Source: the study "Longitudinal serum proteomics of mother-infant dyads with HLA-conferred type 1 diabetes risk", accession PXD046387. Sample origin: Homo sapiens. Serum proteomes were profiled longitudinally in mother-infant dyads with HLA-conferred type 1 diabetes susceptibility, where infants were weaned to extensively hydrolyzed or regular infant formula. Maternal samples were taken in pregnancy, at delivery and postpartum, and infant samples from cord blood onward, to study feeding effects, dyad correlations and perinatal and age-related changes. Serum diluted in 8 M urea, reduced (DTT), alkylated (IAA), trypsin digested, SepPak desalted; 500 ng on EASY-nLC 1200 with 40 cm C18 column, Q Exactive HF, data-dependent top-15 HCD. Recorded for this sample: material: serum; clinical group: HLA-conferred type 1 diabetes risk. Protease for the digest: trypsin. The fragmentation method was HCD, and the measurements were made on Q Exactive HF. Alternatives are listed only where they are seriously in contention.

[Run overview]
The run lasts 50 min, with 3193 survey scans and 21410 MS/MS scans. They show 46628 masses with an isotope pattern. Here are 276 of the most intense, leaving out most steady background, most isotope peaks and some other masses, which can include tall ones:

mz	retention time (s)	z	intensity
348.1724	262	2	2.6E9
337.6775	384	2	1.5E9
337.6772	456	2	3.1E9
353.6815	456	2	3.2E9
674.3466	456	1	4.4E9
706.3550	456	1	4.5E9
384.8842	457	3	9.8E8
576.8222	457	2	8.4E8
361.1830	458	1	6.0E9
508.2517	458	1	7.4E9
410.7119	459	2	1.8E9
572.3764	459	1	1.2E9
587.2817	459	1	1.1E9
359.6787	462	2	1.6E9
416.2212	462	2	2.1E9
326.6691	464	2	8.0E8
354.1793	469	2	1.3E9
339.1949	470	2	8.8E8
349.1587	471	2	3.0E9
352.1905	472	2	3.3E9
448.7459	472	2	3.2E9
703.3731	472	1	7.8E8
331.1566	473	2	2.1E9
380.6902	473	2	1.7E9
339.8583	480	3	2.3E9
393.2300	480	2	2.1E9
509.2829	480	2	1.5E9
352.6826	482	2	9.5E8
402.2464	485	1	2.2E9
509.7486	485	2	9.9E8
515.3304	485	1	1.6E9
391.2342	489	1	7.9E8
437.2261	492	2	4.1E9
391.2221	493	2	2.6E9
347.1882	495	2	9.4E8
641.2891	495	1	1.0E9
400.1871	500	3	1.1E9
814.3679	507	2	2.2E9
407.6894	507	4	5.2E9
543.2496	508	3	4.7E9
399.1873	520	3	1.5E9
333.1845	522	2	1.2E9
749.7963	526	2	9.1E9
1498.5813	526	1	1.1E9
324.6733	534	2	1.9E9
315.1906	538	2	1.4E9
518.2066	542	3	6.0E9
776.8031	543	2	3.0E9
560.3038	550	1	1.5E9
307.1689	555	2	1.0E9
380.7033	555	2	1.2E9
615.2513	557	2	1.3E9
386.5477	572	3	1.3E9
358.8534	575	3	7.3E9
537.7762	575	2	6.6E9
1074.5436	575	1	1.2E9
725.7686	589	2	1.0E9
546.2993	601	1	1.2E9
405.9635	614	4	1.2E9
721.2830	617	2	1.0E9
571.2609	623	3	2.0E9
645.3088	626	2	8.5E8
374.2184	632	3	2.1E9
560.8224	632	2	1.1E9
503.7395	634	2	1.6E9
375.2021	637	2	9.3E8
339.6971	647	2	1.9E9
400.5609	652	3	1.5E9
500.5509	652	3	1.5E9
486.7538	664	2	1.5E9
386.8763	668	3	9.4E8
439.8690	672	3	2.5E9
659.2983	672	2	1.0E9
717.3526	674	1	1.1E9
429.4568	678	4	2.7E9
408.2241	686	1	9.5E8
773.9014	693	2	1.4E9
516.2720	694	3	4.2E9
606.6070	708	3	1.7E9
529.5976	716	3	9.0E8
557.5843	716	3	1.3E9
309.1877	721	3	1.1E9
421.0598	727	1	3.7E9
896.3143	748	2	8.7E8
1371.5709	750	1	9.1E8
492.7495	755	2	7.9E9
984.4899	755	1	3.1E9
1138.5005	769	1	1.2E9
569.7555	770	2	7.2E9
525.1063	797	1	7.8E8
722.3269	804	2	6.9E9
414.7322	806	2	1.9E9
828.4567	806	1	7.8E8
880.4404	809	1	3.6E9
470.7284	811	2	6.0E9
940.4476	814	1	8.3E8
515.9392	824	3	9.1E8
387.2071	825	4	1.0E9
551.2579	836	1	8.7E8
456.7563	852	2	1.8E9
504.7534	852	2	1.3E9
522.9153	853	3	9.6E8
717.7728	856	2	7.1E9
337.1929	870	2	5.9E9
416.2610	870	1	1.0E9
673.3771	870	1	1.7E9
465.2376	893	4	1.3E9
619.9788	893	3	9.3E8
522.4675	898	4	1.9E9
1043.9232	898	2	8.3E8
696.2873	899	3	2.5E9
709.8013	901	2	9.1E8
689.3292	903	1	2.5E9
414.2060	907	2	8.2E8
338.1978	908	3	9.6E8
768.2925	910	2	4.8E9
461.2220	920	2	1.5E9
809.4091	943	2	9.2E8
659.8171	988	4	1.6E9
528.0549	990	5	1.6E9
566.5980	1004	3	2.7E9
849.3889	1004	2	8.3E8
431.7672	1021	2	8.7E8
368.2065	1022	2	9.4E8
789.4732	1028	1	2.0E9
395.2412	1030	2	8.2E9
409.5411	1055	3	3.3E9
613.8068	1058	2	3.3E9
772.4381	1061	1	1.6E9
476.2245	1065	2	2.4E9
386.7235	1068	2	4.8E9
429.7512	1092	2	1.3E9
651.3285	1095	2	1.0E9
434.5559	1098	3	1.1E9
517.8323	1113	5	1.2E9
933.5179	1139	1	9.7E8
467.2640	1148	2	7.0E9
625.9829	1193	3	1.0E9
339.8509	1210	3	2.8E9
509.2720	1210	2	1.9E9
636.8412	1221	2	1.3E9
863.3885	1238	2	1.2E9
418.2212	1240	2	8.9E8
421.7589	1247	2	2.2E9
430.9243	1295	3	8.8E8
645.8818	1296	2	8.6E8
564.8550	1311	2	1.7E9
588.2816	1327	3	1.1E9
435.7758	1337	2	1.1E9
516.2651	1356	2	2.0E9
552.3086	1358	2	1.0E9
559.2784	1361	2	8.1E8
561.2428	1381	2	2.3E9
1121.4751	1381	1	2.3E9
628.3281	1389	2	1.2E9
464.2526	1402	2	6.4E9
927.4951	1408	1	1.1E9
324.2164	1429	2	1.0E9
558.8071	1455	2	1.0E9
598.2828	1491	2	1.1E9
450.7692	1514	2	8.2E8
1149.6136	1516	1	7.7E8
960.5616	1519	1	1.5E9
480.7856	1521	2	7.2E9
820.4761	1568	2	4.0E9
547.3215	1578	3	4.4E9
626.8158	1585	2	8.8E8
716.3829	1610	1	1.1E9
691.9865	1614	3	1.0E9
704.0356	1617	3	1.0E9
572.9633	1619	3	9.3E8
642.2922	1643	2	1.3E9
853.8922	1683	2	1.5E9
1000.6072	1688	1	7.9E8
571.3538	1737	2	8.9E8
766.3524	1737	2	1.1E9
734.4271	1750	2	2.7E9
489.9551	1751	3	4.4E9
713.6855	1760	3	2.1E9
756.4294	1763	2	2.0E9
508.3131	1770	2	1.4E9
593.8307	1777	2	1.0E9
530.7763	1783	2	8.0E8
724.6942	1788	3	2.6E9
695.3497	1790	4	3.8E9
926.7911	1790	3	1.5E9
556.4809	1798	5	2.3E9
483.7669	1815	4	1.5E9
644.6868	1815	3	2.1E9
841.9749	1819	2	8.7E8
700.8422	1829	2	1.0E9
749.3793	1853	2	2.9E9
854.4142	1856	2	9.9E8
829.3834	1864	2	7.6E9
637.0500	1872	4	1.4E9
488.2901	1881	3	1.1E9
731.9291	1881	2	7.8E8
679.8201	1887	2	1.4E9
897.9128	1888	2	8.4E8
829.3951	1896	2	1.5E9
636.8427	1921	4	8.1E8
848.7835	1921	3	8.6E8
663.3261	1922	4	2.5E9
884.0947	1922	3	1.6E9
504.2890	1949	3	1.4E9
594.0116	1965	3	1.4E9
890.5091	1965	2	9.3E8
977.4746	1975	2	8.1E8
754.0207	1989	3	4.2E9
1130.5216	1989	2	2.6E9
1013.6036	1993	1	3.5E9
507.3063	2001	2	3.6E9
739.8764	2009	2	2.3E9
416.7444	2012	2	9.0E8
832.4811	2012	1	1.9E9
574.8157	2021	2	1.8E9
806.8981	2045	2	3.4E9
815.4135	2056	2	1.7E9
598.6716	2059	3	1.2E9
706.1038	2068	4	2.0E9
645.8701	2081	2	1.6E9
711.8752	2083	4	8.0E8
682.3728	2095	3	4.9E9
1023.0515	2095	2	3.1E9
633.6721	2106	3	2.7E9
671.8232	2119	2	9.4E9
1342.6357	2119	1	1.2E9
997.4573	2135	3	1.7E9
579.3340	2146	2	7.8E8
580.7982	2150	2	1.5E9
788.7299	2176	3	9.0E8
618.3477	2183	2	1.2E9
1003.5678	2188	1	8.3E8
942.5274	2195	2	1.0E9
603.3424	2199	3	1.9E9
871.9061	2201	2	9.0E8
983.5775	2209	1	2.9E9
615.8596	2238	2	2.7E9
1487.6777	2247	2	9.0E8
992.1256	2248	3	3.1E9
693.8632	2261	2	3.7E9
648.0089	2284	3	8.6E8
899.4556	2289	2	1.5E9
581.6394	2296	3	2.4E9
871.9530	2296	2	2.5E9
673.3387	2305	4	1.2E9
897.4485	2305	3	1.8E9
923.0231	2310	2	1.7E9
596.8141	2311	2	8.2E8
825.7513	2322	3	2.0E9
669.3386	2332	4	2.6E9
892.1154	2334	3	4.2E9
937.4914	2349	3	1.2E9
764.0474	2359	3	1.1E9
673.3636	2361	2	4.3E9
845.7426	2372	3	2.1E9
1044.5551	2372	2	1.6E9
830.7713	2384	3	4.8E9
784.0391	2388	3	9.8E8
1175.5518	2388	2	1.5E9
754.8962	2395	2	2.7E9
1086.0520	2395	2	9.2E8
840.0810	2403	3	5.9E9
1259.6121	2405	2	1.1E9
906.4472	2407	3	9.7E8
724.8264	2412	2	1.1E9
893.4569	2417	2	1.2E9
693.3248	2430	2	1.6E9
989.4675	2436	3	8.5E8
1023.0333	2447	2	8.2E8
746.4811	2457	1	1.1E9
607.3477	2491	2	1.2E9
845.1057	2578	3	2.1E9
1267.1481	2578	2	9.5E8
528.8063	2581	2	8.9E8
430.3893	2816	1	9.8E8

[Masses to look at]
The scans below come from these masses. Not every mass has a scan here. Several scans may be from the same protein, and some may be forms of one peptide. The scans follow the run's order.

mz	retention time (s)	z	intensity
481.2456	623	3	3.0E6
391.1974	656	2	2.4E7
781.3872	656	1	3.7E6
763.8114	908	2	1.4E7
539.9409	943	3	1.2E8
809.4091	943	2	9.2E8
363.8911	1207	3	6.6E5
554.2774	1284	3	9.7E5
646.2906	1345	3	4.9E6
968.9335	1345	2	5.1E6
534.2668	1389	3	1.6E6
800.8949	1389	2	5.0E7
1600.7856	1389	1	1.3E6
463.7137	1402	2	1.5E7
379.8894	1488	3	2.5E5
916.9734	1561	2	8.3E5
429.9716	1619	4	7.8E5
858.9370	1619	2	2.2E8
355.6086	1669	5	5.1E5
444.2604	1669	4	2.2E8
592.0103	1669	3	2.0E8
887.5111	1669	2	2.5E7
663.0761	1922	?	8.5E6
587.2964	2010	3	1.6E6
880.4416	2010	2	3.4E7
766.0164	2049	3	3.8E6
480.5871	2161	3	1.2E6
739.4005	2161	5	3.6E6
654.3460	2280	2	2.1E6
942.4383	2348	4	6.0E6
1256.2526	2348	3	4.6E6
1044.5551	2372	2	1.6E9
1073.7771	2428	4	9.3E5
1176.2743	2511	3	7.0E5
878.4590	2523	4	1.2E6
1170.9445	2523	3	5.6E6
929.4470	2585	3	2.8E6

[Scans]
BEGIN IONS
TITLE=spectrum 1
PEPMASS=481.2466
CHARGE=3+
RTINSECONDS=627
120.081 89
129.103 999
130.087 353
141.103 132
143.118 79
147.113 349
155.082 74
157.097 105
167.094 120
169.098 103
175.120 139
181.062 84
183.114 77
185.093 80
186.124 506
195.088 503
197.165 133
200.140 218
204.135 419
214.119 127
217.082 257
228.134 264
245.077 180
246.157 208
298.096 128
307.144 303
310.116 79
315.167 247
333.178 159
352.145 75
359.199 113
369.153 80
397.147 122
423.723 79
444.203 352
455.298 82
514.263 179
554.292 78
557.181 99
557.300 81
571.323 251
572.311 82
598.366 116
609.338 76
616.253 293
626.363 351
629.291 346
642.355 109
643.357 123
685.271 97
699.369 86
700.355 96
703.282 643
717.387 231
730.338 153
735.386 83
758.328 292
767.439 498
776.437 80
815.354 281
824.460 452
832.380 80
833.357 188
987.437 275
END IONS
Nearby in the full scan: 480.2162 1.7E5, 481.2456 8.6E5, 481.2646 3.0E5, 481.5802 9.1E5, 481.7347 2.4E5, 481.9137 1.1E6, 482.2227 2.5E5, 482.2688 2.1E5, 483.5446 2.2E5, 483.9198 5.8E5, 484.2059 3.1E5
Hits: {"KINVGGGLSGDHC[Carbamidomethyl]K": "high"}
Marked peaks: 147.113 (y1), 307.144 (y2), 444.203 (y3), 616.253 (y5), 703.282 (y6), 352.145 (y6++), 987.437 (y10), 455.298 (b4), 626.363 (b7), 129.103 (y1-H2O), 130.087 (y1-NH3), 685.271 (y6-H2O), 609.338 (b7-NH3), 598.366 (a7), 214.119 (VGG internal), 228.134 (GGL internal), 310.116 (GDH internal), 315.167 (GGLS internal), 397.147 (SGDH internal)

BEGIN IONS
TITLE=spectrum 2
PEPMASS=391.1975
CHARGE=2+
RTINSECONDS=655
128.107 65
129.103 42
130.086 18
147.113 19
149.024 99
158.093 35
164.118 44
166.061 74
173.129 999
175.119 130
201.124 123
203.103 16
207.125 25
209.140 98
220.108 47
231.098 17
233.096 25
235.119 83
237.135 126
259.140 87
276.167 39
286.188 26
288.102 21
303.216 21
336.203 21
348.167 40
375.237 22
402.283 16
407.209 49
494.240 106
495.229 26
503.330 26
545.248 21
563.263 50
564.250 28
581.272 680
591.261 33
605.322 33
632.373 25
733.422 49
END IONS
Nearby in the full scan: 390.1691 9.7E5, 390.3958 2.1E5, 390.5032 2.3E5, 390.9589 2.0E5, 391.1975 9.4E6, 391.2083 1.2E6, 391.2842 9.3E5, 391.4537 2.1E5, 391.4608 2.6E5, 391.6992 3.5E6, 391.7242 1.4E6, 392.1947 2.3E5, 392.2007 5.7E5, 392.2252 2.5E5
Hits: {"SLSSMTR": "high"}
Marked peaks: 175.119 (y1), 276.167 (y2), 407.209 (y3), 494.240 (y4), 581.272 (y5), 201.124 (b2), 158.093 (y1-NH3), 259.140 (y2-NH3), 563.263 (y5-H2O), 564.250 (y5-NH3), 173.129 (a2), 233.096 (MT internal)

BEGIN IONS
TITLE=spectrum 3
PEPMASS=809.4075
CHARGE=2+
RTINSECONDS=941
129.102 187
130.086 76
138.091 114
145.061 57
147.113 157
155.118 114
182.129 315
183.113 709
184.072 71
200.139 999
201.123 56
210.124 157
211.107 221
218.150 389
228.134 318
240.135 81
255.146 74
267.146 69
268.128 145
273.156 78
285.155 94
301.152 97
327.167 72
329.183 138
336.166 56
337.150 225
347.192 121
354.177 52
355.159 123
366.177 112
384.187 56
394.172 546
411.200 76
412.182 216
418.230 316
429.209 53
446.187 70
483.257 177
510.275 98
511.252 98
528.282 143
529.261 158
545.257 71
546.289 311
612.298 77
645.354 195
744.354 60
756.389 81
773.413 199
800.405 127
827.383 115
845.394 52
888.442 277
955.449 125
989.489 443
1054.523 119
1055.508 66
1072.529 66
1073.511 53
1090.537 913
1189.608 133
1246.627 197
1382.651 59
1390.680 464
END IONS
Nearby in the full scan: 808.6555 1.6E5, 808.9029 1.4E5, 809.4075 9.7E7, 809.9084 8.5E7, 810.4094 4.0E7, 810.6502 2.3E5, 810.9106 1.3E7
Hits: {"QVGSGVTTDQVQAEAK": "high"}
Marked peaks: 147.113 (y1), 218.150 (y2), 347.192 (y3), 418.230 (y4), 546.289 (y5), 645.354 (y6), 773.413 (y7), 888.442 (y8), 989.489 (y9), 1090.537 (y10), 1189.608 (y11), 1246.627 (y12), 1390.680 (y14), 228.134 (b2), 285.155 (b3), 429.209 (b5), 528.282 (b6), 845.394 (b9), 1072.529 (b11), 129.102 (y1-H2O), 130.086 (y1-NH3), 201.123 (y2-NH3), 329.183 (y3-H2O), 529.261 (y5-NH3), 756.389 (y7-NH3), 1073.511 (y10-NH3), 210.124 (b2-H2O), 211.107 (b2-NH3), 267.146 (b3-H2O), 268.128 (b3-NH3), 354.177 (b4-H2O), 355.159 (b4-NH3), 411.200 (b5-H2O), 412.182 (b5-NH3), 511.252 (b6-NH3), 612.298 (b7-NH3), 827.383 (b9-H2O), 955.449 (b10-H2O), 1054.523 (b11-H2O), 1055.508 (b11-NH3), 1382.651 (b14-H2O), 200.139 (a2), 800.405 (precursor-H2O++), 145.061 (GS internal), 301.152 (VGSG internal), 446.187 (TTDQ internal)

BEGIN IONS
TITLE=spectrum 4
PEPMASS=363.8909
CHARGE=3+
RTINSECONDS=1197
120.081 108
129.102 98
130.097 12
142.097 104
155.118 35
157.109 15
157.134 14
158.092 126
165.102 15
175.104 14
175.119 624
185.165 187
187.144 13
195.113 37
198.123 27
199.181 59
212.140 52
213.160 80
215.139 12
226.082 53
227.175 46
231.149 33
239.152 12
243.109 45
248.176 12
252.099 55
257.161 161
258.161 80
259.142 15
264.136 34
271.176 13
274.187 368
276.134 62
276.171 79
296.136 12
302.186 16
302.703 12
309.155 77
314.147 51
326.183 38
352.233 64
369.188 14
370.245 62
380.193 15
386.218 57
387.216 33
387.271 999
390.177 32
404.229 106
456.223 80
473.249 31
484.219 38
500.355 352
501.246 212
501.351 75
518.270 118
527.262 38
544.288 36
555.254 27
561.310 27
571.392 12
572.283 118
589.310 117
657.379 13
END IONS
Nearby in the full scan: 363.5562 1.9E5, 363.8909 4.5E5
Hits: {"GFLDRLLVR picked at isotope +1": "low", "HPPEKLLVR picked at isotope +1": "very low"}
The fragments do not clearly separate these candidates.
Marked peaks for the first candidate: 175.119 (y1), 274.187 (y2), 387.271 (y3), 500.355 (y4), 589.310 (b5), 157.109 (y1-H2O), 158.092 (y1-NH3), 257.161 (y2-NH3), 370.245 (y3-NH3), 572.283 (b5-NH3), 561.310 (a5), 185.165 (LV-CO internal), 199.181 (LL-CO internal), 213.160 (LV internal), 227.175 (LL internal), 120.081 (F immonium)

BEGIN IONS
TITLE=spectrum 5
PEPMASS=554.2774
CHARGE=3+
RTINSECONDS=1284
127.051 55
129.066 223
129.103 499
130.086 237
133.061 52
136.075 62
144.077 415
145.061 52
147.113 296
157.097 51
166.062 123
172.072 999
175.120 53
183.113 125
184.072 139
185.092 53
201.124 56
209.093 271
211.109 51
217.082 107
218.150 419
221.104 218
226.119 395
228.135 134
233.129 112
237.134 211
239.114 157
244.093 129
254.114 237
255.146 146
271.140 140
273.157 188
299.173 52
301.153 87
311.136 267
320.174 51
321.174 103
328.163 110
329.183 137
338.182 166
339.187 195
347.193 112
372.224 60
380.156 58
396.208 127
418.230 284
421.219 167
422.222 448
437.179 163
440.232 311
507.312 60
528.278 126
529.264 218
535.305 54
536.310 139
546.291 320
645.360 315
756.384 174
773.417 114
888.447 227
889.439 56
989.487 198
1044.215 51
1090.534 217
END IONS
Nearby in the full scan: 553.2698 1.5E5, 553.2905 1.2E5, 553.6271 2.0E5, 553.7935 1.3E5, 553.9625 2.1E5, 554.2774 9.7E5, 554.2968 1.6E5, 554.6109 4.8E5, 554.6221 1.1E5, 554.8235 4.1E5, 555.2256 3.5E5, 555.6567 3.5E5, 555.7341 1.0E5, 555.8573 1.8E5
Compared with scan 3, this peptide measures about 43.01 Da heavier. Shared peaks include that scan's y3, y4, y5, y6, y7, y8, y9 and y10. Moved by the same mass: scan 3's b2 to 271.140, b3 to 328.163.
Hits: {"[Carbamyl]-QVGSGVTTDQVQAEAK": "fairly high"}
Marked peaks: 147.113 (y1), 218.150 (y2), 347.193 (y3), 418.230 (y4), 546.291 (y5), 645.360 (y6), 773.417 (y7), 888.447 (y8), 989.487 (y9), 1090.534 (y10), 172.072 (b1), 271.140 (b2), 328.163 (b3), 129.103 (y1-H2O), 130.086 (y1-NH3), 201.124 (y2-NH3), 329.183 (y3-H2O), 528.278 (y5-H2O), 529.264 (y5-NH3), 756.384 (y7-NH3), 254.114 (b2-NH3), 311.136 (b3-NH3), 144.077 (a1), 127.051 (GS-H2O internal), 145.061 (GS internal), 157.097 (VG internal), 217.082 (TD internal), 228.135 (QV internal), 244.093 (DQ internal), 299.173 (VQA internal), 301.153 (VGSG internal)

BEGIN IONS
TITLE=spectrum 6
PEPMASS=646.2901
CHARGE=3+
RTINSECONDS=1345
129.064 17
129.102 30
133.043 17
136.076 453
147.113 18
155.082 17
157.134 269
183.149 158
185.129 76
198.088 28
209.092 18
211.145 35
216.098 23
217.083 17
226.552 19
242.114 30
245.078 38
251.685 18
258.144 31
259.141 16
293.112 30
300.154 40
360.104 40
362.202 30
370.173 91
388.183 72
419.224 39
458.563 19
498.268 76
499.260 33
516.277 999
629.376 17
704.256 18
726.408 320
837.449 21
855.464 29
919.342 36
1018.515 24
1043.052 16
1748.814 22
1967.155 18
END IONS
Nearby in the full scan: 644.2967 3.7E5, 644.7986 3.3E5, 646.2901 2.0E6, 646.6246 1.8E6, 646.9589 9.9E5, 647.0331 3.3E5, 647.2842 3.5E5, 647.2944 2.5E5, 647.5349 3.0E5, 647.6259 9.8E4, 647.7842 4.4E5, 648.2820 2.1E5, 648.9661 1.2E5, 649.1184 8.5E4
Hits: {"AIDEDC[Carbamidomethyl]SQYEPIPGSQK": "high"}
Marked peaks: 147.113 (y1), 362.202 (y3), 419.224 (y4), 516.277 (y5), 726.408 (y7), 855.464 (y8), 1018.515 (y9), 185.129 (b2), 300.154 (b3), 704.256 (b6), 919.342 (b8), 129.102 (y1-H2O), 258.144 (y2-NH3), 498.268 (y5-H2O), 837.449 (y8-H2O), 157.134 (a2), 155.082 (PG internal), 183.149 (PI-CO internal), 198.088 (SQ-H2O internal), 211.145 (PI internal), 216.098 (SQ internal), 217.083 (DE-CO internal), 242.114 (PGS internal), 245.078 (DE internal), 293.112 (YE internal), 360.104 (DED internal), 370.173 (PGSQ internal), 133.043 (C(cam) immonium), 136.076 (Y immonium)

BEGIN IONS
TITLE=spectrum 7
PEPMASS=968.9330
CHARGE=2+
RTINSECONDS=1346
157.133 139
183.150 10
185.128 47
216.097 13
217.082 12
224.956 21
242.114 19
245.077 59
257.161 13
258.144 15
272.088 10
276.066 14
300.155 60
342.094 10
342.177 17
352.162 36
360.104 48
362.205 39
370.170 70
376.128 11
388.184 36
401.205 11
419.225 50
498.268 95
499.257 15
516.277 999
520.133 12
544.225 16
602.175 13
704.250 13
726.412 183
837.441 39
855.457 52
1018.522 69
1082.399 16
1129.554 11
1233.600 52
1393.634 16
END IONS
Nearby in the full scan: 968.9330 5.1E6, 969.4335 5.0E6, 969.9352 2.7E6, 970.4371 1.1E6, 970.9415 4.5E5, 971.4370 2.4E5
Same neutral mass as scan 6, at another charge and at about the same time. Recurring here: that scan's b3, b6, y3, y4, y5, y7, y8 and y9.
Hits: {"AIDEDC[Carbamidomethyl]SQYEPIPGSQK": "high"}
Marked peaks: 362.205 (y3), 419.225 (y4), 516.277 (y5), 726.412 (y7), 855.457 (y8), 1018.522 (y9), 1233.600 (y11), 1393.634 (y12), 185.128 (b2), 300.155 (b3), 544.225 (b5), 704.250 (b6), 1082.399 (b9), 257.161 (y2-H2O), 258.144 (y2-NH3), 498.268 (y5-H2O), 499.257 (y5-NH3), 837.441 (y8-H2O), 1129.554 (y10-NH3), 157.133 (a2), 216.097 (SQ internal), 217.082 (DE-CO internal), 242.114 (PGS internal), 245.077 (DE internal), 276.066 (DC[Carbamidomethyl] internal), 342.094 (DED-H2O internal), 360.104 (DED internal), 370.170 (PGSQ internal), 376.128 (C[Carbamidomethyl]SQ internal), 520.133 (DEDC[Carbamidomethyl] internal)

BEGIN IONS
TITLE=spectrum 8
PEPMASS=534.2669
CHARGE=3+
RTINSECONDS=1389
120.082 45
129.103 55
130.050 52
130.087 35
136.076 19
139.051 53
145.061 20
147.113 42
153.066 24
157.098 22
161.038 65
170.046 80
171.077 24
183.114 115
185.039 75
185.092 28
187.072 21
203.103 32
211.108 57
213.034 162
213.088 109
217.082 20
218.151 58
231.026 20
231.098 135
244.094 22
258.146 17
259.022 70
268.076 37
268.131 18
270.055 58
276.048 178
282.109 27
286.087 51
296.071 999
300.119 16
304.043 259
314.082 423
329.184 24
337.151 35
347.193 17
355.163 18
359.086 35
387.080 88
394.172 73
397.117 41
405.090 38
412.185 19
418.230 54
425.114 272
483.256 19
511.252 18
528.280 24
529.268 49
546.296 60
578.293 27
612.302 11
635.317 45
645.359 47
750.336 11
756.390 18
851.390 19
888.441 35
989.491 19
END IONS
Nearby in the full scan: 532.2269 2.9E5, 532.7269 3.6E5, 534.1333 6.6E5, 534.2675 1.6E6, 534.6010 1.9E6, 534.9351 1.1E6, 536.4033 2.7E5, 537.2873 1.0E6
Compared with scan 3, the neutral mass is about 17.02 Da lighter. Recurring here: that scan's y1, y2, y3, y4, y5, y6, y8 and y9. Moved by the same mass: that scan's b2 to 211.108, b3 to 268.131, b5 to 412.185, b6 to 511.252.
Hits: {"[Gln->pyro-Glu]-QVGSGVTTDQVQAEAK": "high"}
Marked peaks: 147.113 (y1), 218.151 (y2), 347.193 (y3), 418.230 (y4), 546.296 (y5), 645.359 (y6), 888.441 (y8), 989.491 (y9), 211.108 (b2), 268.131 (b3), 355.163 (b4), 412.185 (b5), 511.252 (b6), 612.302 (b7), 129.103 (y1-H2O), 130.087 (y1-NH3), 329.184 (y3-H2O), 528.280 (y5-H2O), 529.268 (y5-NH3), 756.390 (y7-NH3), 337.151 (b4-H2O), 394.172 (b5-H2O), 183.114 (a2), 483.256 (a6)

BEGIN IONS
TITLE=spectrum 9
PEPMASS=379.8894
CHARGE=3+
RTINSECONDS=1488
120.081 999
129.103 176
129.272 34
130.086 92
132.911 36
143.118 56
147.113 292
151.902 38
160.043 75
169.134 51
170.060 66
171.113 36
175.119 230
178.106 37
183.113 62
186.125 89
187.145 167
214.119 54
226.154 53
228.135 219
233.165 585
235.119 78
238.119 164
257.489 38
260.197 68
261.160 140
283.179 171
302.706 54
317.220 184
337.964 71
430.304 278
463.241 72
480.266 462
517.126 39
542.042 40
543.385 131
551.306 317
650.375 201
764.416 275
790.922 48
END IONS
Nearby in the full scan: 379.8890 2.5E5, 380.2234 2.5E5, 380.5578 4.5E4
Hits: {"LFINVAPHAR": "high"}
Marked peaks: 175.119 (y1), 480.266 (y4), 551.306 (y5), 650.375 (y6), 764.416 (y7), 261.160 (b2), 463.241 (y4-NH3), 233.165 (a2), 143.118 (VA-CO internal), 171.113 (VA internal), 186.125 (NV-CO internal), 214.119 (NV internal), 228.135 (IN internal), 235.119 (PH internal), 120.081 (F immonium)

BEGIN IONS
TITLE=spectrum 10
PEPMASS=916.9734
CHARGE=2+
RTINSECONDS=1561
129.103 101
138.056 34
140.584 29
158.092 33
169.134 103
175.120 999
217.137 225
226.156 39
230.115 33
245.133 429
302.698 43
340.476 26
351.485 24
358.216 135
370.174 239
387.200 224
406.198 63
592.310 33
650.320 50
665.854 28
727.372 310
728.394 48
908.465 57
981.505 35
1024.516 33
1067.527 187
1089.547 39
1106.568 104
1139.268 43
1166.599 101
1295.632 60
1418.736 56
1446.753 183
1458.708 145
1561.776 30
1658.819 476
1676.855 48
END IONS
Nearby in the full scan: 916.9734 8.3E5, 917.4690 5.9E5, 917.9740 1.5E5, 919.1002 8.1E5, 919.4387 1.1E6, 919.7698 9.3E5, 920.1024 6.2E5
Hits: {"LMIYEVSNRPSGVPDR": "fairly high"}
Marked peaks: 175.120 (y1), 387.200 (y3), 727.372 (y7), 592.310 (y11++), 245.133 (b2), 358.216 (b3), 650.320 (b5), 1106.568 (b9), 1446.753 (b13), 1658.819 (b15), 158.092 (y1-NH3), 370.174 (y3-NH3), 1067.527 (y10-NH3), 1166.599 (y11-NH3), 1295.632 (y12-NH3), 1458.708 (y13-NH3), 1089.547 (b9-NH3), 217.137 (a2), 908.465 (precursor-NH3++), 406.198 (IYE internal)

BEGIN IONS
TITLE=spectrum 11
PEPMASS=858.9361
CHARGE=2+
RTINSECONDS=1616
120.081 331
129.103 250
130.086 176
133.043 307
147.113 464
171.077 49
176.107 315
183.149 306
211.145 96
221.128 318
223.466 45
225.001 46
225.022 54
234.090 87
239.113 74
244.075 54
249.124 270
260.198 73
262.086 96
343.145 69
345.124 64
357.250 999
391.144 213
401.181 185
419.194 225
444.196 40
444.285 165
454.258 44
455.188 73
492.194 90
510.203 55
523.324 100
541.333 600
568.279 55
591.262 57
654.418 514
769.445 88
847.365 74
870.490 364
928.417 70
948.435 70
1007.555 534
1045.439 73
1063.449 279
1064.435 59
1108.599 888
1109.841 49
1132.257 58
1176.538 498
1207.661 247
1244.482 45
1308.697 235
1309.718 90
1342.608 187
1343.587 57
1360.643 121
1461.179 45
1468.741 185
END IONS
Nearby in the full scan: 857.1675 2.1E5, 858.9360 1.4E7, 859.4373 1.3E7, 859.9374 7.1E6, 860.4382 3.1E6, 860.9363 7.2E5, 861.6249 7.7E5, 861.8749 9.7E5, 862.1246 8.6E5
Hits: {"FTC[Carbamidomethyl]TVTHTDLPSPLK": "high"}
Marked peaks: 147.113 (y1), 260.198 (y2), 357.250 (y3), 444.285 (y4), 541.333 (y5), 654.418 (y6), 769.445 (y7), 870.490 (y8), 1007.555 (y9), 1108.599 (y10), 1207.661 (y11), 1308.697 (y12), 1468.741 (y13), 249.124 (b2), 510.203 (b4), 847.365 (b7), 948.435 (b8), 1063.449 (b9), 1176.538 (b10), 1360.643 (b12), 129.103 (y1-H2O), 130.086 (y1-NH3), 523.324 (y5-H2O), 391.144 (b3-H2O), 492.194 (b4-H2O), 591.262 (b5-H2O), 1045.439 (b9-H2O), 1342.608 (b12-H2O), 221.128 (a2), 183.149 (LP-CO internal), 211.145 (LP internal), 234.090 (TC[Carbamidomethyl]-CO internal), 239.113 (TH internal), 244.075 (TC[Carbamidomethyl]-H2O internal), 262.086 (TC[Carbamidomethyl] internal), 455.188 (THTD internal), 120.081 (F immonium), 133.043 (C(cam) immonium)

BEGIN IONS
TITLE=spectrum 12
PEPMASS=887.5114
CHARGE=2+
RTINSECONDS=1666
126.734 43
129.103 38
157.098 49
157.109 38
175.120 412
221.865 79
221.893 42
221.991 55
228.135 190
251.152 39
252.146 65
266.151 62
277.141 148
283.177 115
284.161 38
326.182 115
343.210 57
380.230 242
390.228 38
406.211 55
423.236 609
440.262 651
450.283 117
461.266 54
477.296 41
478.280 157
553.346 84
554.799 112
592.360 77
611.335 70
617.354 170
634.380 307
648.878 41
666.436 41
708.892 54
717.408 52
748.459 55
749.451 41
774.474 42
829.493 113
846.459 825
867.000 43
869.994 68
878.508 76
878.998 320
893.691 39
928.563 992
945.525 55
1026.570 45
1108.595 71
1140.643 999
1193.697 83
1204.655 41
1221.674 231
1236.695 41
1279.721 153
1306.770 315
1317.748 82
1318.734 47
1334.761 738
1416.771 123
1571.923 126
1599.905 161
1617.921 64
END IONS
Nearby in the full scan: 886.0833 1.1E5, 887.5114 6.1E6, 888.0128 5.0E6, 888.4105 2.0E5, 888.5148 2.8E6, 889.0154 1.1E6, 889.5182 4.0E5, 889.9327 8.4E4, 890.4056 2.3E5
Hits: {"GVALHRPDVYLLPPAR": "high"}
Marked peaks: 175.120 (y1), 343.210 (y3), 440.262 (y4), 553.346 (y5), 666.436 (y6), 829.493 (y7), 928.563 (y8), 1140.643 (y10), 648.878 (y11++), 717.408 (y12++), 1617.921 (y14), 157.098 (b2), 228.135 (b3), 478.280 (b5), 634.380 (b6), 846.459 (b8), 945.525 (b9), 1108.595 (b10), 554.799 (b10++), 1221.674 (b11), 1334.761 (b12), 1599.905 (b15), 157.109 (y1-H2O), 326.182 (y3-NH3), 423.236 (y4-NH3), 1026.570 (y9-NH3), 1279.721 (y11-NH3), 1416.771 (y12-NH3), 708.892 (y12-NH3++), 617.354 (b6-NH3), 1204.655 (b11-NH3), 129.103 (a2), 450.283 (a5), 1306.770 (a12), 878.508 (precursor-H2O++), 878.998 (precursor-NH3++), 251.152 (LH internal), 266.151 (PPA internal)

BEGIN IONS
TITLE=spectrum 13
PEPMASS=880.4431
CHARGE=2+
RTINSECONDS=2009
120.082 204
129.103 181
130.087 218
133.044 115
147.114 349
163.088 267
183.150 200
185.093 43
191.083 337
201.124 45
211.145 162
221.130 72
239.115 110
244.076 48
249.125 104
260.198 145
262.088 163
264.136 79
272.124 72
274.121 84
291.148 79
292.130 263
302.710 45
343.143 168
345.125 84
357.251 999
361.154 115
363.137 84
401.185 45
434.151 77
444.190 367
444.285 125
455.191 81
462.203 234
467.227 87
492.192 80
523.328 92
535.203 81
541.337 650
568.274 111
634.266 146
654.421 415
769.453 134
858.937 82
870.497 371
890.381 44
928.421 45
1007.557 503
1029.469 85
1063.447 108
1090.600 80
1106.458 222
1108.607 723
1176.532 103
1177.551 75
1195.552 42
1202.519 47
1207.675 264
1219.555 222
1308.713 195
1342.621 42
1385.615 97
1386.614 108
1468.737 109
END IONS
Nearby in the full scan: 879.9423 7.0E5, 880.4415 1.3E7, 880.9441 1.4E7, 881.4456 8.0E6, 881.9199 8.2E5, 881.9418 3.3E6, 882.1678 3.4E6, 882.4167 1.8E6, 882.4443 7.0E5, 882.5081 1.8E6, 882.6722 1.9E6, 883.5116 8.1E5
Compared with scan 11, this peptide measures about 43.01 Da heavier. Shared peaks include that scan's y5, y6, y7, y8, y9, y10, y11 and y12. Moved by the same mass: that scan's b2 to 292.130, b7 to 890.381, b9 to 1106.458, b10 to 1219.555.
Hits: {"[Carbamyl]-FTC[Carbamidomethyl]TVTHTDLPSPLK": "fairly high"}
Marked peaks: 147.114 (y1), 260.198 (y2), 357.251 (y3), 444.285 (y4), 541.337 (y5), 654.421 (y6), 769.453 (y7), 870.497 (y8), 1007.557 (y9), 1108.607 (y10), 1207.675 (y11), 1308.713 (y12), 191.083 (b1), 292.130 (b2), 890.381 (b7), 1106.458 (b9), 1219.555 (b10), 129.103 (y1-H2O), 130.087 (y1-NH3), 523.328 (y5-H2O), 1090.600 (y10-H2O), 274.121 (b2-H2O), 434.151 (b3-H2O), 535.203 (b4-H2O), 634.266 (b5-H2O), 1385.615 (b12-H2O), 163.088 (a1), 264.136 (a2), 183.150 (LP-CO internal), 185.093 (PS internal), 201.124 (TV internal), 211.145 (LP internal), 239.115 (TH internal), 244.076 (TC[Carbamidomethyl]-H2O internal), 262.088 (TC[Carbamidomethyl] internal), 343.143 (C[Carbamidomethyl]TV-H2O internal), 345.125 (TC[Carbamidomethyl]T-H2O internal), 361.154 (C[Carbamidomethyl]TV internal), 363.137 (TC[Carbamidomethyl]T internal), 455.191 (THTD internal), 462.203 (TC[Carbamidomethyl]TV internal), 467.227 (HTDL internal), 120.082 (F immonium), 133.044 (C(cam) immonium), 1386.614 (b12-H2O M+1)

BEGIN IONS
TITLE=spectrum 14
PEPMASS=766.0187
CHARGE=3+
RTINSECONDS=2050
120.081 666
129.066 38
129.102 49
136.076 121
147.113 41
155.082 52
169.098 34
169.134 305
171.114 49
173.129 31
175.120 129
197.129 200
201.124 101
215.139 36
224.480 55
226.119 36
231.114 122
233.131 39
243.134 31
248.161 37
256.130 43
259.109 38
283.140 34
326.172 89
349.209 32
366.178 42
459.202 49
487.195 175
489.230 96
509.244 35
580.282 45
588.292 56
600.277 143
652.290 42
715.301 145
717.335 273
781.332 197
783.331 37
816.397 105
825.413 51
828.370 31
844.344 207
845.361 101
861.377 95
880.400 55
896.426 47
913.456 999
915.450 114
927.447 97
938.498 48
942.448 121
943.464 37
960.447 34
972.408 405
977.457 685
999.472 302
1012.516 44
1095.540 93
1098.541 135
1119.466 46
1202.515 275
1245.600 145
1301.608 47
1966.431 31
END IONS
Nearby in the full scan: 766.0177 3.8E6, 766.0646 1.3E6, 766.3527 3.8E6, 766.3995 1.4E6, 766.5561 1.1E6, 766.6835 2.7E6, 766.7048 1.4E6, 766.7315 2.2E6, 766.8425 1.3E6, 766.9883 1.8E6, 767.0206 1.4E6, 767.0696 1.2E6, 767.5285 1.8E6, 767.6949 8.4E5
Hits: {"DSFHLDEQFTVPVEMM[Oxidation]QAR": "low", "DSFHLDEQFTVPVEM[Oxidation]MQAR": "low"}
The site of the modification is ambiguous.
Marked peaks for the first candidate: 175.120 (y1), 652.290 (y5), 781.332 (y6), 880.400 (y7), 977.457 (y8), 489.230 (y8++), 487.195 (b4), 600.277 (b5), 715.301 (b6), 844.344 (b7), 972.408 (b8), 1119.466 (b9), 588.292 (y5-CH4SO), 717.335 (y6-CH4SO), 816.397 (y7-CH4SO), 913.456 (y8-CH4SO), 580.282 (y10-H2O++), 896.426 (y15-H2O++), 1202.515 (b10-H2O), 169.134 (VP-CO internal), 173.129 (TV-CO internal), 197.129 (VP internal), 201.124 (TV internal), 326.172 (PVE internal), 366.178 (HLD internal), 120.081 (F immonium)

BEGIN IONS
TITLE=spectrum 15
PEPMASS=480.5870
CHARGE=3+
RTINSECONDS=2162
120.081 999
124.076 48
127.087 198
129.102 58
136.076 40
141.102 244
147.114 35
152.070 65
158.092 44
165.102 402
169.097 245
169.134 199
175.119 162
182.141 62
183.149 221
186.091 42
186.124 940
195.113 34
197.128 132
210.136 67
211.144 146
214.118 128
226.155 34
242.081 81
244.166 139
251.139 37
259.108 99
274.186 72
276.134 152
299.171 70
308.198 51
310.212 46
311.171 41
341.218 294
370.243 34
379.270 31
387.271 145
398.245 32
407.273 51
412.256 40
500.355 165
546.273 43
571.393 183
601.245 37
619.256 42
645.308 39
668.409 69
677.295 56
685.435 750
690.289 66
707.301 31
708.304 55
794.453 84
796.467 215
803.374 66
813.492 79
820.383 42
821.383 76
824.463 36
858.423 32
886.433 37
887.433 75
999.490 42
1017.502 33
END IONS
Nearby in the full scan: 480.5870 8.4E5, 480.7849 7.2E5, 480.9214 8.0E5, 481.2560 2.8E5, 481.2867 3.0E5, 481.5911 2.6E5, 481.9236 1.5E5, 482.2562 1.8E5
Hits: {"NVPLPVIAELPPK with an iron(III) ion in place of three protons (+52.911 Da); the site is not settled": "medium"}
Marked peaks: 147.114 (y1), 244.166 (y2), 341.218 (y3), 707.301 (y6), 820.383 (y7), 214.118 (b2), 311.171 (b3), 129.102 (y1-H2O), 226.155 (y2-H2O), 186.124 (a2), 308.198 (PLP internal), 310.212 (VPL internal)

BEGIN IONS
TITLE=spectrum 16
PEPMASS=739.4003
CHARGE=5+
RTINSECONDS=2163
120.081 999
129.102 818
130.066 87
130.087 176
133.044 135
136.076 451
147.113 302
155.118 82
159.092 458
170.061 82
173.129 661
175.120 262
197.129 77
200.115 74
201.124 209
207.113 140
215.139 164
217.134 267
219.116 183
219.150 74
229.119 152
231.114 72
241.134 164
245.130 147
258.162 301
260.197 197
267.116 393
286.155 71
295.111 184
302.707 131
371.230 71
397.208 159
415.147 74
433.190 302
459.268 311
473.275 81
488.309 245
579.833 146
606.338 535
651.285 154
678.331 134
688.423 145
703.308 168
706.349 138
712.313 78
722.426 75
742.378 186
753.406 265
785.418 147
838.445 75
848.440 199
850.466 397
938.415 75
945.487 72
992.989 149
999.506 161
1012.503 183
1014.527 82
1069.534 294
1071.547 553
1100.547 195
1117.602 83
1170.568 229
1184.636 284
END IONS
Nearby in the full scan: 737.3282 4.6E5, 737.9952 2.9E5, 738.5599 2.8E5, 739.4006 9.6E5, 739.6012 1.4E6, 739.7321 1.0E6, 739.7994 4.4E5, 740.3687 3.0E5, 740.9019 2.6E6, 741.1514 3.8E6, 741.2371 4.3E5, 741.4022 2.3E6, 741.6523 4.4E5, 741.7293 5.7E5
Hits: not identified

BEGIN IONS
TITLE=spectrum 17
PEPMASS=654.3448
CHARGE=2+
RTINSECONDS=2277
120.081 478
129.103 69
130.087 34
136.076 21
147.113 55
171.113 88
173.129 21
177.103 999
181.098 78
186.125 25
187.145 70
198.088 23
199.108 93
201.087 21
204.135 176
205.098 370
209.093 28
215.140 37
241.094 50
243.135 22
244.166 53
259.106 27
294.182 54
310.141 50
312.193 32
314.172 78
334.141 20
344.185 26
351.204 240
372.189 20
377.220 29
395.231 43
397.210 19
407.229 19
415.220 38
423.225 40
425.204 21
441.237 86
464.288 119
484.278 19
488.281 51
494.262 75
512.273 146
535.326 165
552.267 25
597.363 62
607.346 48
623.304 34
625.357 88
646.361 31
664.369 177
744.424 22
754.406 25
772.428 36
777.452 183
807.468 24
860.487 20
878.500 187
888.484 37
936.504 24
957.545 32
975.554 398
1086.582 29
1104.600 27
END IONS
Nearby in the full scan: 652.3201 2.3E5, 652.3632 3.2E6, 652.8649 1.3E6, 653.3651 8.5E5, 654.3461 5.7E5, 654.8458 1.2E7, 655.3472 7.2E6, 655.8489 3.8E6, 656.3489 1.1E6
Hits: {"[Carbamyl]-TNLESILSYPK": "low"}
Marked peaks: 147.113 (y1), 244.166 (y2), 407.229 (y3), 494.262 (y4), 607.346 (y5), 807.468 (y7), 936.504 (y8), 259.106 (b2), 372.189 (b3), 129.103 (y1-H2O), 130.087 (y1-NH3), 395.231 (y7-H2O++), 241.094 (b2-H2O), 136.076 (Y immonium)

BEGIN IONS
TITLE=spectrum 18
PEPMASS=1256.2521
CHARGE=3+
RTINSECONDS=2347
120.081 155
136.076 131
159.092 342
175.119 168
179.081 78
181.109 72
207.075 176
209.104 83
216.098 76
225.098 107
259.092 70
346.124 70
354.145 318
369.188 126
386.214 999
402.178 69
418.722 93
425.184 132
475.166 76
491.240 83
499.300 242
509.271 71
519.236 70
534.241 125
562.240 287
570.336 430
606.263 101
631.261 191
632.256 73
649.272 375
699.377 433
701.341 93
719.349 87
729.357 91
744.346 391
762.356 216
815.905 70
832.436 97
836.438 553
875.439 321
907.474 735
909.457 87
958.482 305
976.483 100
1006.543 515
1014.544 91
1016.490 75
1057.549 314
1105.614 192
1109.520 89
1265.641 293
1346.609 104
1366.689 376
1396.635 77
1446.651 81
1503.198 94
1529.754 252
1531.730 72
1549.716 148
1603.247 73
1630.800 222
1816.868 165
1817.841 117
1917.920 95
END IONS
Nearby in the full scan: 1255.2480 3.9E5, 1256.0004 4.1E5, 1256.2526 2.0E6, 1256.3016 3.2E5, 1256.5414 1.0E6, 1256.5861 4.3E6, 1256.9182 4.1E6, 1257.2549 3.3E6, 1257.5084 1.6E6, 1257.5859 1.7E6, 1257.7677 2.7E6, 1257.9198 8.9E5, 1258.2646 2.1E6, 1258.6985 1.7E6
Hits: {"[Carbamyl]-YFAHSILTVSEEEWNTGETYTC[Carbamidomethyl]VVAHEALPNR": "fairly high"}
Marked peaks: 175.119 (y1), 386.214 (y3), 499.300 (y4), 570.336 (y5), 699.377 (y6), 836.438 (y7), 418.722 (y7++), 907.474 (y8), 1006.543 (y9), 1105.614 (y10), 1265.641 (y11), 1366.689 (y12), 1529.754 (y13), 1630.800 (y14), 815.905 (y14++), 1816.868 (y16), 1917.920 (y17), 1016.490 (y18++), 1109.520 (y19++), 1346.609 (y23++), 1446.651 (y25++), 1503.198 (y26++), 1603.247 (y28++), 207.075 (b1), 354.145 (b2), 425.184 (b3), 562.240 (b4), 649.272 (b5), 762.356 (b6), 875.439 (b7), 976.483 (b8), 1549.716 (b13), 369.188 (y3-NH3), 631.261 (b5-H2O), 744.346 (b6-H2O), 958.482 (b8-H2O), 1057.549 (b9-H2O), 179.081 (a1), 181.109 (AH-CO internal), 209.104 (AH internal), 216.098 (NT internal), 225.098 (HS internal), 259.092 (EE internal), 346.124 (SEE internal), 402.178 (WNT internal), 475.166 (SEEE internal), 120.081 (F immonium), 136.076 (Y immonium), 159.092 (W immonium)

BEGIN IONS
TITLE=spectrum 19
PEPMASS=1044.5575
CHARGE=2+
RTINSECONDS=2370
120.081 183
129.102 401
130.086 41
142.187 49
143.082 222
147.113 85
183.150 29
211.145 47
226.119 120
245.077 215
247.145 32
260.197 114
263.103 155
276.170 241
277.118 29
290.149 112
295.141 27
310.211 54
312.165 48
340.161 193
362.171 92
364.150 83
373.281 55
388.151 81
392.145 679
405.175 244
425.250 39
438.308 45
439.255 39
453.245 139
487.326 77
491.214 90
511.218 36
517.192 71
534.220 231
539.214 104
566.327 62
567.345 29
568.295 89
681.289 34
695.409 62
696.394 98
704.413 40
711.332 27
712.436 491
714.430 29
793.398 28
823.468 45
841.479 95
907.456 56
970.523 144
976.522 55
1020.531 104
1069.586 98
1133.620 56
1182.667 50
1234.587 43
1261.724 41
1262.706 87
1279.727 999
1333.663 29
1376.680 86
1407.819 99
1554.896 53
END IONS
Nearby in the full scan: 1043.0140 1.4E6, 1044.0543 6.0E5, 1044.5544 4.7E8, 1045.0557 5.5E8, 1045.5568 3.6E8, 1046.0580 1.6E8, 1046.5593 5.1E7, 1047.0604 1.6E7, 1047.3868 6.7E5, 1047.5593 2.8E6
Hits: none found

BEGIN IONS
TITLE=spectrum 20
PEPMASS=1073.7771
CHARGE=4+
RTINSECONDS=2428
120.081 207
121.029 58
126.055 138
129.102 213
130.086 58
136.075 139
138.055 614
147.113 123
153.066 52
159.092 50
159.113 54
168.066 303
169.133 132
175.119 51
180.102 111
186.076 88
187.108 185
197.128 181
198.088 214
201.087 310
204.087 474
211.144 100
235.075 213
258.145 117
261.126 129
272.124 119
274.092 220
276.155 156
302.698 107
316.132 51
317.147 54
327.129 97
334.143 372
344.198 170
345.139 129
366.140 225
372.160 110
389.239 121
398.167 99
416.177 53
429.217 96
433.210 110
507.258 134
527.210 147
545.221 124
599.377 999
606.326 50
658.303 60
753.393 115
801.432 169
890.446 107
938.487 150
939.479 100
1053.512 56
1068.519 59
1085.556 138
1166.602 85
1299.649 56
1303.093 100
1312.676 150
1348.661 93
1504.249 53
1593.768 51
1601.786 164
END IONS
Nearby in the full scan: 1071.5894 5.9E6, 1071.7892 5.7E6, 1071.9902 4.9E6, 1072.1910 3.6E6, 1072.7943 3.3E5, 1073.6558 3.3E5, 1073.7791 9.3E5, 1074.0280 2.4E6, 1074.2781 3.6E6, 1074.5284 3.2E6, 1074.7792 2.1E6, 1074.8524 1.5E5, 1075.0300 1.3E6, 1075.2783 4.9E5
Hits: {"GSAEAELM[Oxidation]SVVPVFYVFHYLETGNHWNIFHSDPLIEK": "fairly high"}
Marked peaks: 147.113 (y1), 276.155 (y2), 389.239 (y3), 599.377 (y5), 801.432 (y7), 938.487 (y8), 1085.556 (y9), 1312.676 (y11), 1348.661 (y22++), 1601.786 (y26++), 345.139 (b4), 416.177 (b5), 545.221 (b6), 658.303 (b7), 129.102 (y1-H2O), 130.086 (y1-NH3), 258.145 (y2-H2O), 1068.519 (y9-NH3), 198.088 (b3-H2O), 327.129 (b4-H2O), 398.167 (b5-H2O), 527.210 (b6-H2O), 317.147 (a4), 272.124 (AEA internal), 316.132 (M[Oxidation]SV-H2O internal), 334.143 (M[Oxidation]SV internal), 344.198 (PVF internal), 433.210 (M[Oxidation]SVV internal), 507.258 (PVFY internal), 606.326 (PVFYV internal), 753.393 (PVFYVF internal), 120.081 (F immonium), 136.075 (Y immonium), 159.092 (W immonium)

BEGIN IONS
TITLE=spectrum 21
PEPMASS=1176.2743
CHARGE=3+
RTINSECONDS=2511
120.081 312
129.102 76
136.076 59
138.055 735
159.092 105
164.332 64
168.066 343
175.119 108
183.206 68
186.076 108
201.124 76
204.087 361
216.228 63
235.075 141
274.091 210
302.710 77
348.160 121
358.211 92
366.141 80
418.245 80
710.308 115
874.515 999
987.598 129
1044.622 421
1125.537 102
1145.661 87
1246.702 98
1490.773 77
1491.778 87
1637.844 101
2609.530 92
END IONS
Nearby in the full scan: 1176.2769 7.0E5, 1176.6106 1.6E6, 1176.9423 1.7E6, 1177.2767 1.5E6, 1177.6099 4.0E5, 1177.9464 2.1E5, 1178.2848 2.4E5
Hits: {"M[Oxidation]SLSSFSVNRPFLFFIFEDTTGLPLFVGSVR": "fairly high"}
Marked peaks: 175.119 (y1), 418.245 (y4), 874.515 (y8), 987.598 (y9), 1044.622 (y10), 1145.661 (y11), 1246.702 (y12), 1490.773 (y14), 1637.844 (y15), 235.075 (b2), 348.160 (b3), 1125.537 (b10), 201.124 (SL internal), 358.211 (PFL internal), 120.081 (F immonium), 1491.778 (y14 M+1)

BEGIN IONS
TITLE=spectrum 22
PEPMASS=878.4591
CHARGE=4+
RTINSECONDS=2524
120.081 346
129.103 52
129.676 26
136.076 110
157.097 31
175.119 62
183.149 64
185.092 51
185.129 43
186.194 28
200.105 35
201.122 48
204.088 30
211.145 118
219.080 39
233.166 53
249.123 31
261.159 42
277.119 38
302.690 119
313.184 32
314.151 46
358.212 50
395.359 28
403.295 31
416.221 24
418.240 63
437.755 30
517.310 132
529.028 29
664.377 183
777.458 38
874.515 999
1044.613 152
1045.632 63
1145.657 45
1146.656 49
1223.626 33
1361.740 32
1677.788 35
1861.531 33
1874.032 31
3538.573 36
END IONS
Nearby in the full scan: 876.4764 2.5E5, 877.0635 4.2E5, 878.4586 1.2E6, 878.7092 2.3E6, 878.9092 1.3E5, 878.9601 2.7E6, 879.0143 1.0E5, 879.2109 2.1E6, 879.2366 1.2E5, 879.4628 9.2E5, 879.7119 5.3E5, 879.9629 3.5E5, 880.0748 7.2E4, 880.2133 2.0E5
Relative to scan 21, the neutral mass is about 15.99 Da lighter. The peaks in common include scan 21's y1, y4, y8, y10 and y11. Shifted by that mass: scan 21's b2 to 219.080.
Hits: {"MSLSSFSVNRPFLFFIFEDTTGLPLFVGSVR": "fairly high"}
Marked peaks: 175.119 (y1), 418.240 (y4), 517.310 (y5), 664.377 (y6), 777.458 (y7), 874.515 (y8), 437.755 (y8++), 1044.613 (y10), 1145.657 (y11), 1361.740 (y13), 219.080 (b2), 314.151 (b3-H2O), 129.103 (VG-CO internal), 157.097 (VG internal), 183.149 (LP-CO internal), 201.122 (SL internal), 211.145 (LP internal), 233.166 (FL-CO internal), 249.123 (FE-CO internal), 261.159 (FL internal), 277.119 (FE internal), 358.212 (PFL internal), 120.081 (F immonium), 1146.656 (y11 M+1)

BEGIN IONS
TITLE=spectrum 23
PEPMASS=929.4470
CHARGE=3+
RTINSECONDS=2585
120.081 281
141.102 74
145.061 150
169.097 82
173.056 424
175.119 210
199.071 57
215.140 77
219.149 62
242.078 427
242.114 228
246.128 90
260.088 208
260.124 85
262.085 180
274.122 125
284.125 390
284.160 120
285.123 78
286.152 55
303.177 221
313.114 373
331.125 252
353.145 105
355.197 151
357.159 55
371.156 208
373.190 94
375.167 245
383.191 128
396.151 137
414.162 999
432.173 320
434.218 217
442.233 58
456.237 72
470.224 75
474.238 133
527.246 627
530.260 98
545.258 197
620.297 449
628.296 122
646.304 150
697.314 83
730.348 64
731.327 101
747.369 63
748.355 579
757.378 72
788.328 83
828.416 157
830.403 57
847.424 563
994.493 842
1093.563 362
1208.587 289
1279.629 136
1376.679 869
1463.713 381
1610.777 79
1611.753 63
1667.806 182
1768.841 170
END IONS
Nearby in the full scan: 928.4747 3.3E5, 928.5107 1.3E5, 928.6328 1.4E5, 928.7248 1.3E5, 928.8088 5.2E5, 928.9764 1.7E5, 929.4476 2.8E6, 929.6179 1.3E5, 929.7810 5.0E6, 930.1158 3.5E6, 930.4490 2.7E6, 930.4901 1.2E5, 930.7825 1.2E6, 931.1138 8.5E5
Hits: {"[Carbamyl]-ESATITC[Carbamidomethyl]LVTGFSPADVFVQWMQR": "fairly high"}
Marked peaks: 175.119 (y1), 303.177 (y2), 434.218 (y3), 620.297 (y4), 748.355 (y5), 847.424 (y6), 994.493 (y7), 1093.563 (y8), 1208.587 (y9), 1279.629 (y10), 1376.679 (y11), 1463.713 (y12), 1610.777 (y13), 1667.806 (y14), 1768.841 (y15), 173.056 (b1), 260.088 (b2), 331.125 (b3), 432.173 (b4), 545.258 (b5), 646.304 (b6), 286.152 (y2-NH3), 731.327 (y5-NH3), 830.403 (y6-NH3), 242.078 (b2-H2O), 313.114 (b3-H2O), 414.162 (b4-H2O), 527.246 (b5-H2O), 628.296 (b6-H2O), 788.328 (b7-H2O), 145.061 (a1), 141.102 (PA-CO internal), 169.097 (PA internal), 215.140 (TI internal), 242.114 (SAT-H2O internal), 246.128 (C[Carbamidomethyl]L-CO internal), 260.124 (SAT internal), 262.085 (TC[Carbamidomethyl] internal), 274.122 (C[Carbamidomethyl]L internal), 284.125 (PAD internal), 357.159 (ITC[Carbamidomethyl]-H2O internal), 371.156 (SPAD internal), 373.190 (C[Carbamidomethyl]LV internal), 375.167 (ITC[Carbamidomethyl] internal), 383.191 (PADV internal), 474.238 (TC[Carbamidomethyl]LV internal), 530.260 (PADVF internal), 120.081 (F immonium)

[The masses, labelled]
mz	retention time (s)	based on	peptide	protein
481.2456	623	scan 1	KINVGGGLSGDHC[Carbamidomethyl]K	C8A
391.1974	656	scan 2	SLSSMTR	F12
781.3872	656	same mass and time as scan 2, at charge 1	SLSSMTR	F12
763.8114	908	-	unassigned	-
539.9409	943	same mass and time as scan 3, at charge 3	QVGSGVTTDQVQAEAK	IGHM (or a close relative)
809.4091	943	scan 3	QVGSGVTTDQVQAEAK	IGHM (or a close relative)
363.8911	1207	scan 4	GFLDRLLVR picked at isotope +1 (only a guess)	-
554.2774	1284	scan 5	[Carbamyl]-QVGSGVTTDQVQAEAK	IGHM (or a close relative)
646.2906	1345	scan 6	AIDEDC[Carbamidomethyl]SQYEPIPGSQK	C8A
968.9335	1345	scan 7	AIDEDC[Carbamidomethyl]SQYEPIPGSQK	C8A
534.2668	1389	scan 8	[Gln->pyro-Glu]-QVGSGVTTDQVQAEAK	IGHM (or a close relative)
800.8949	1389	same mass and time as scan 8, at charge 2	[Gln->pyro-Glu]-QVGSGVTTDQVQAEAK	IGHM (or a close relative)
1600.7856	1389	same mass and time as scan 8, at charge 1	[Gln->pyro-Glu]-QVGSGVTTDQVQAEAK	IGHM (or a close relative)
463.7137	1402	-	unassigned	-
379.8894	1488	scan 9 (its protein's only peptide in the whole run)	LFINVAPHAR	ADAMTS13 (rests on one peptide)
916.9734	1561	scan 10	LMIYEVSNRPSGVPDR	IGLV2-18
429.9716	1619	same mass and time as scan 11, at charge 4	FTC[Carbamidomethyl]TVTHTDLPSPLK	IGHM (or a close relative)
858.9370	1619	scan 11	FTC[Carbamidomethyl]TVTHTDLPSPLK	IGHM (or a close relative)
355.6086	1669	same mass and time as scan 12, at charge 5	GVALHRPDVYLLPPAR	IGHM (or a close relative)
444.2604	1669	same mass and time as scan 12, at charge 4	GVALHRPDVYLLPPAR	IGHM (or a close relative)
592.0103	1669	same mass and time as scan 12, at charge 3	GVALHRPDVYLLPPAR	IGHM (or a close relative)
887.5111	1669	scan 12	GVALHRPDVYLLPPAR	IGHM (or a close relative)
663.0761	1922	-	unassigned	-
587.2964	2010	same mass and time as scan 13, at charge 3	[Carbamyl]-FTC[Carbamidomethyl]TVTHTDLPSPLK	IGHM (or a close relative)
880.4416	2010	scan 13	[Carbamyl]-FTC[Carbamidomethyl]TVTHTDLPSPLK	IGHM (or a close relative)
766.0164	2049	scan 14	DSFHLDEQFTVPVEMM[Oxidation]QAR (site uncertain)	SERPINF2
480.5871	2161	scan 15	NVPLPVIAELPPK plus an iron(III) ion in place of three protons (+52.911 Da), site not determined (uncertain)	IGHM (or a close relative), if the peptide is right
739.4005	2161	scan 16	unassigned	-
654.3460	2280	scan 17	[Carbamyl]-TNLESILSYPK (only a guess)	SERPING1, if the peptide is right
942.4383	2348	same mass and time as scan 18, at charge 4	[Carbamyl]-YFAHSILTVSEEEWNTGETYTC[Carbamidomethyl]VVAHEALPNR	IGHM
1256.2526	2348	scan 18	[Carbamyl]-YFAHSILTVSEEEWNTGETYTC[Carbamidomethyl]VVAHEALPNR	IGHM
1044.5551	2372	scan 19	unassigned	-
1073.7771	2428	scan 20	GSAEAELM[Oxidation]SVVPVFYVFHYLETGNHWNIFHSDPLIEK	C5
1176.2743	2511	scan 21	M[Oxidation]SLSSFSVNRPFLFFIFEDTTGLPLFVGSVR	SERPINF2
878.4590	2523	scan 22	MSLSSFSVNRPFLFFIFEDTTGLPLFVGSVR	SERPINF2
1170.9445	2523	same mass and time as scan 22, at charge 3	MSLSSFSVNRPFLFFIFEDTTGLPLFVGSVR	SERPINF2
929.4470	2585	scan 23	[Carbamyl]-ESATITC[Carbamidomethyl]LVTGFSPADVFVQWMQR	IGHM (or a close relative)

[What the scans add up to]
- Scans 1, 6 and 7: 2 peptides of Complement component C8 alpha chain (C8A, P07357). These scans cover residues 135-151 and 387-400 of its 584 residues.
- Scans 3, 5, 8, 11, 12, 13, 18 and 23: 5 peptides of Immunoglobulin heavy constant mu (IGHM, P01871). These scans cover residues 154-169, 301-315, 323-338, 345-368 and 392-423 of its 474 residues. 4 of the peptides could also come from a close relative. Scan 15 may belong here too.
- Scans 14, 21 and 22: 2 peptides of Alpha-2-antiplasmin (SERPINF2, P08697). These scans cover residues 253-271 and 404-434 of its 491 residues.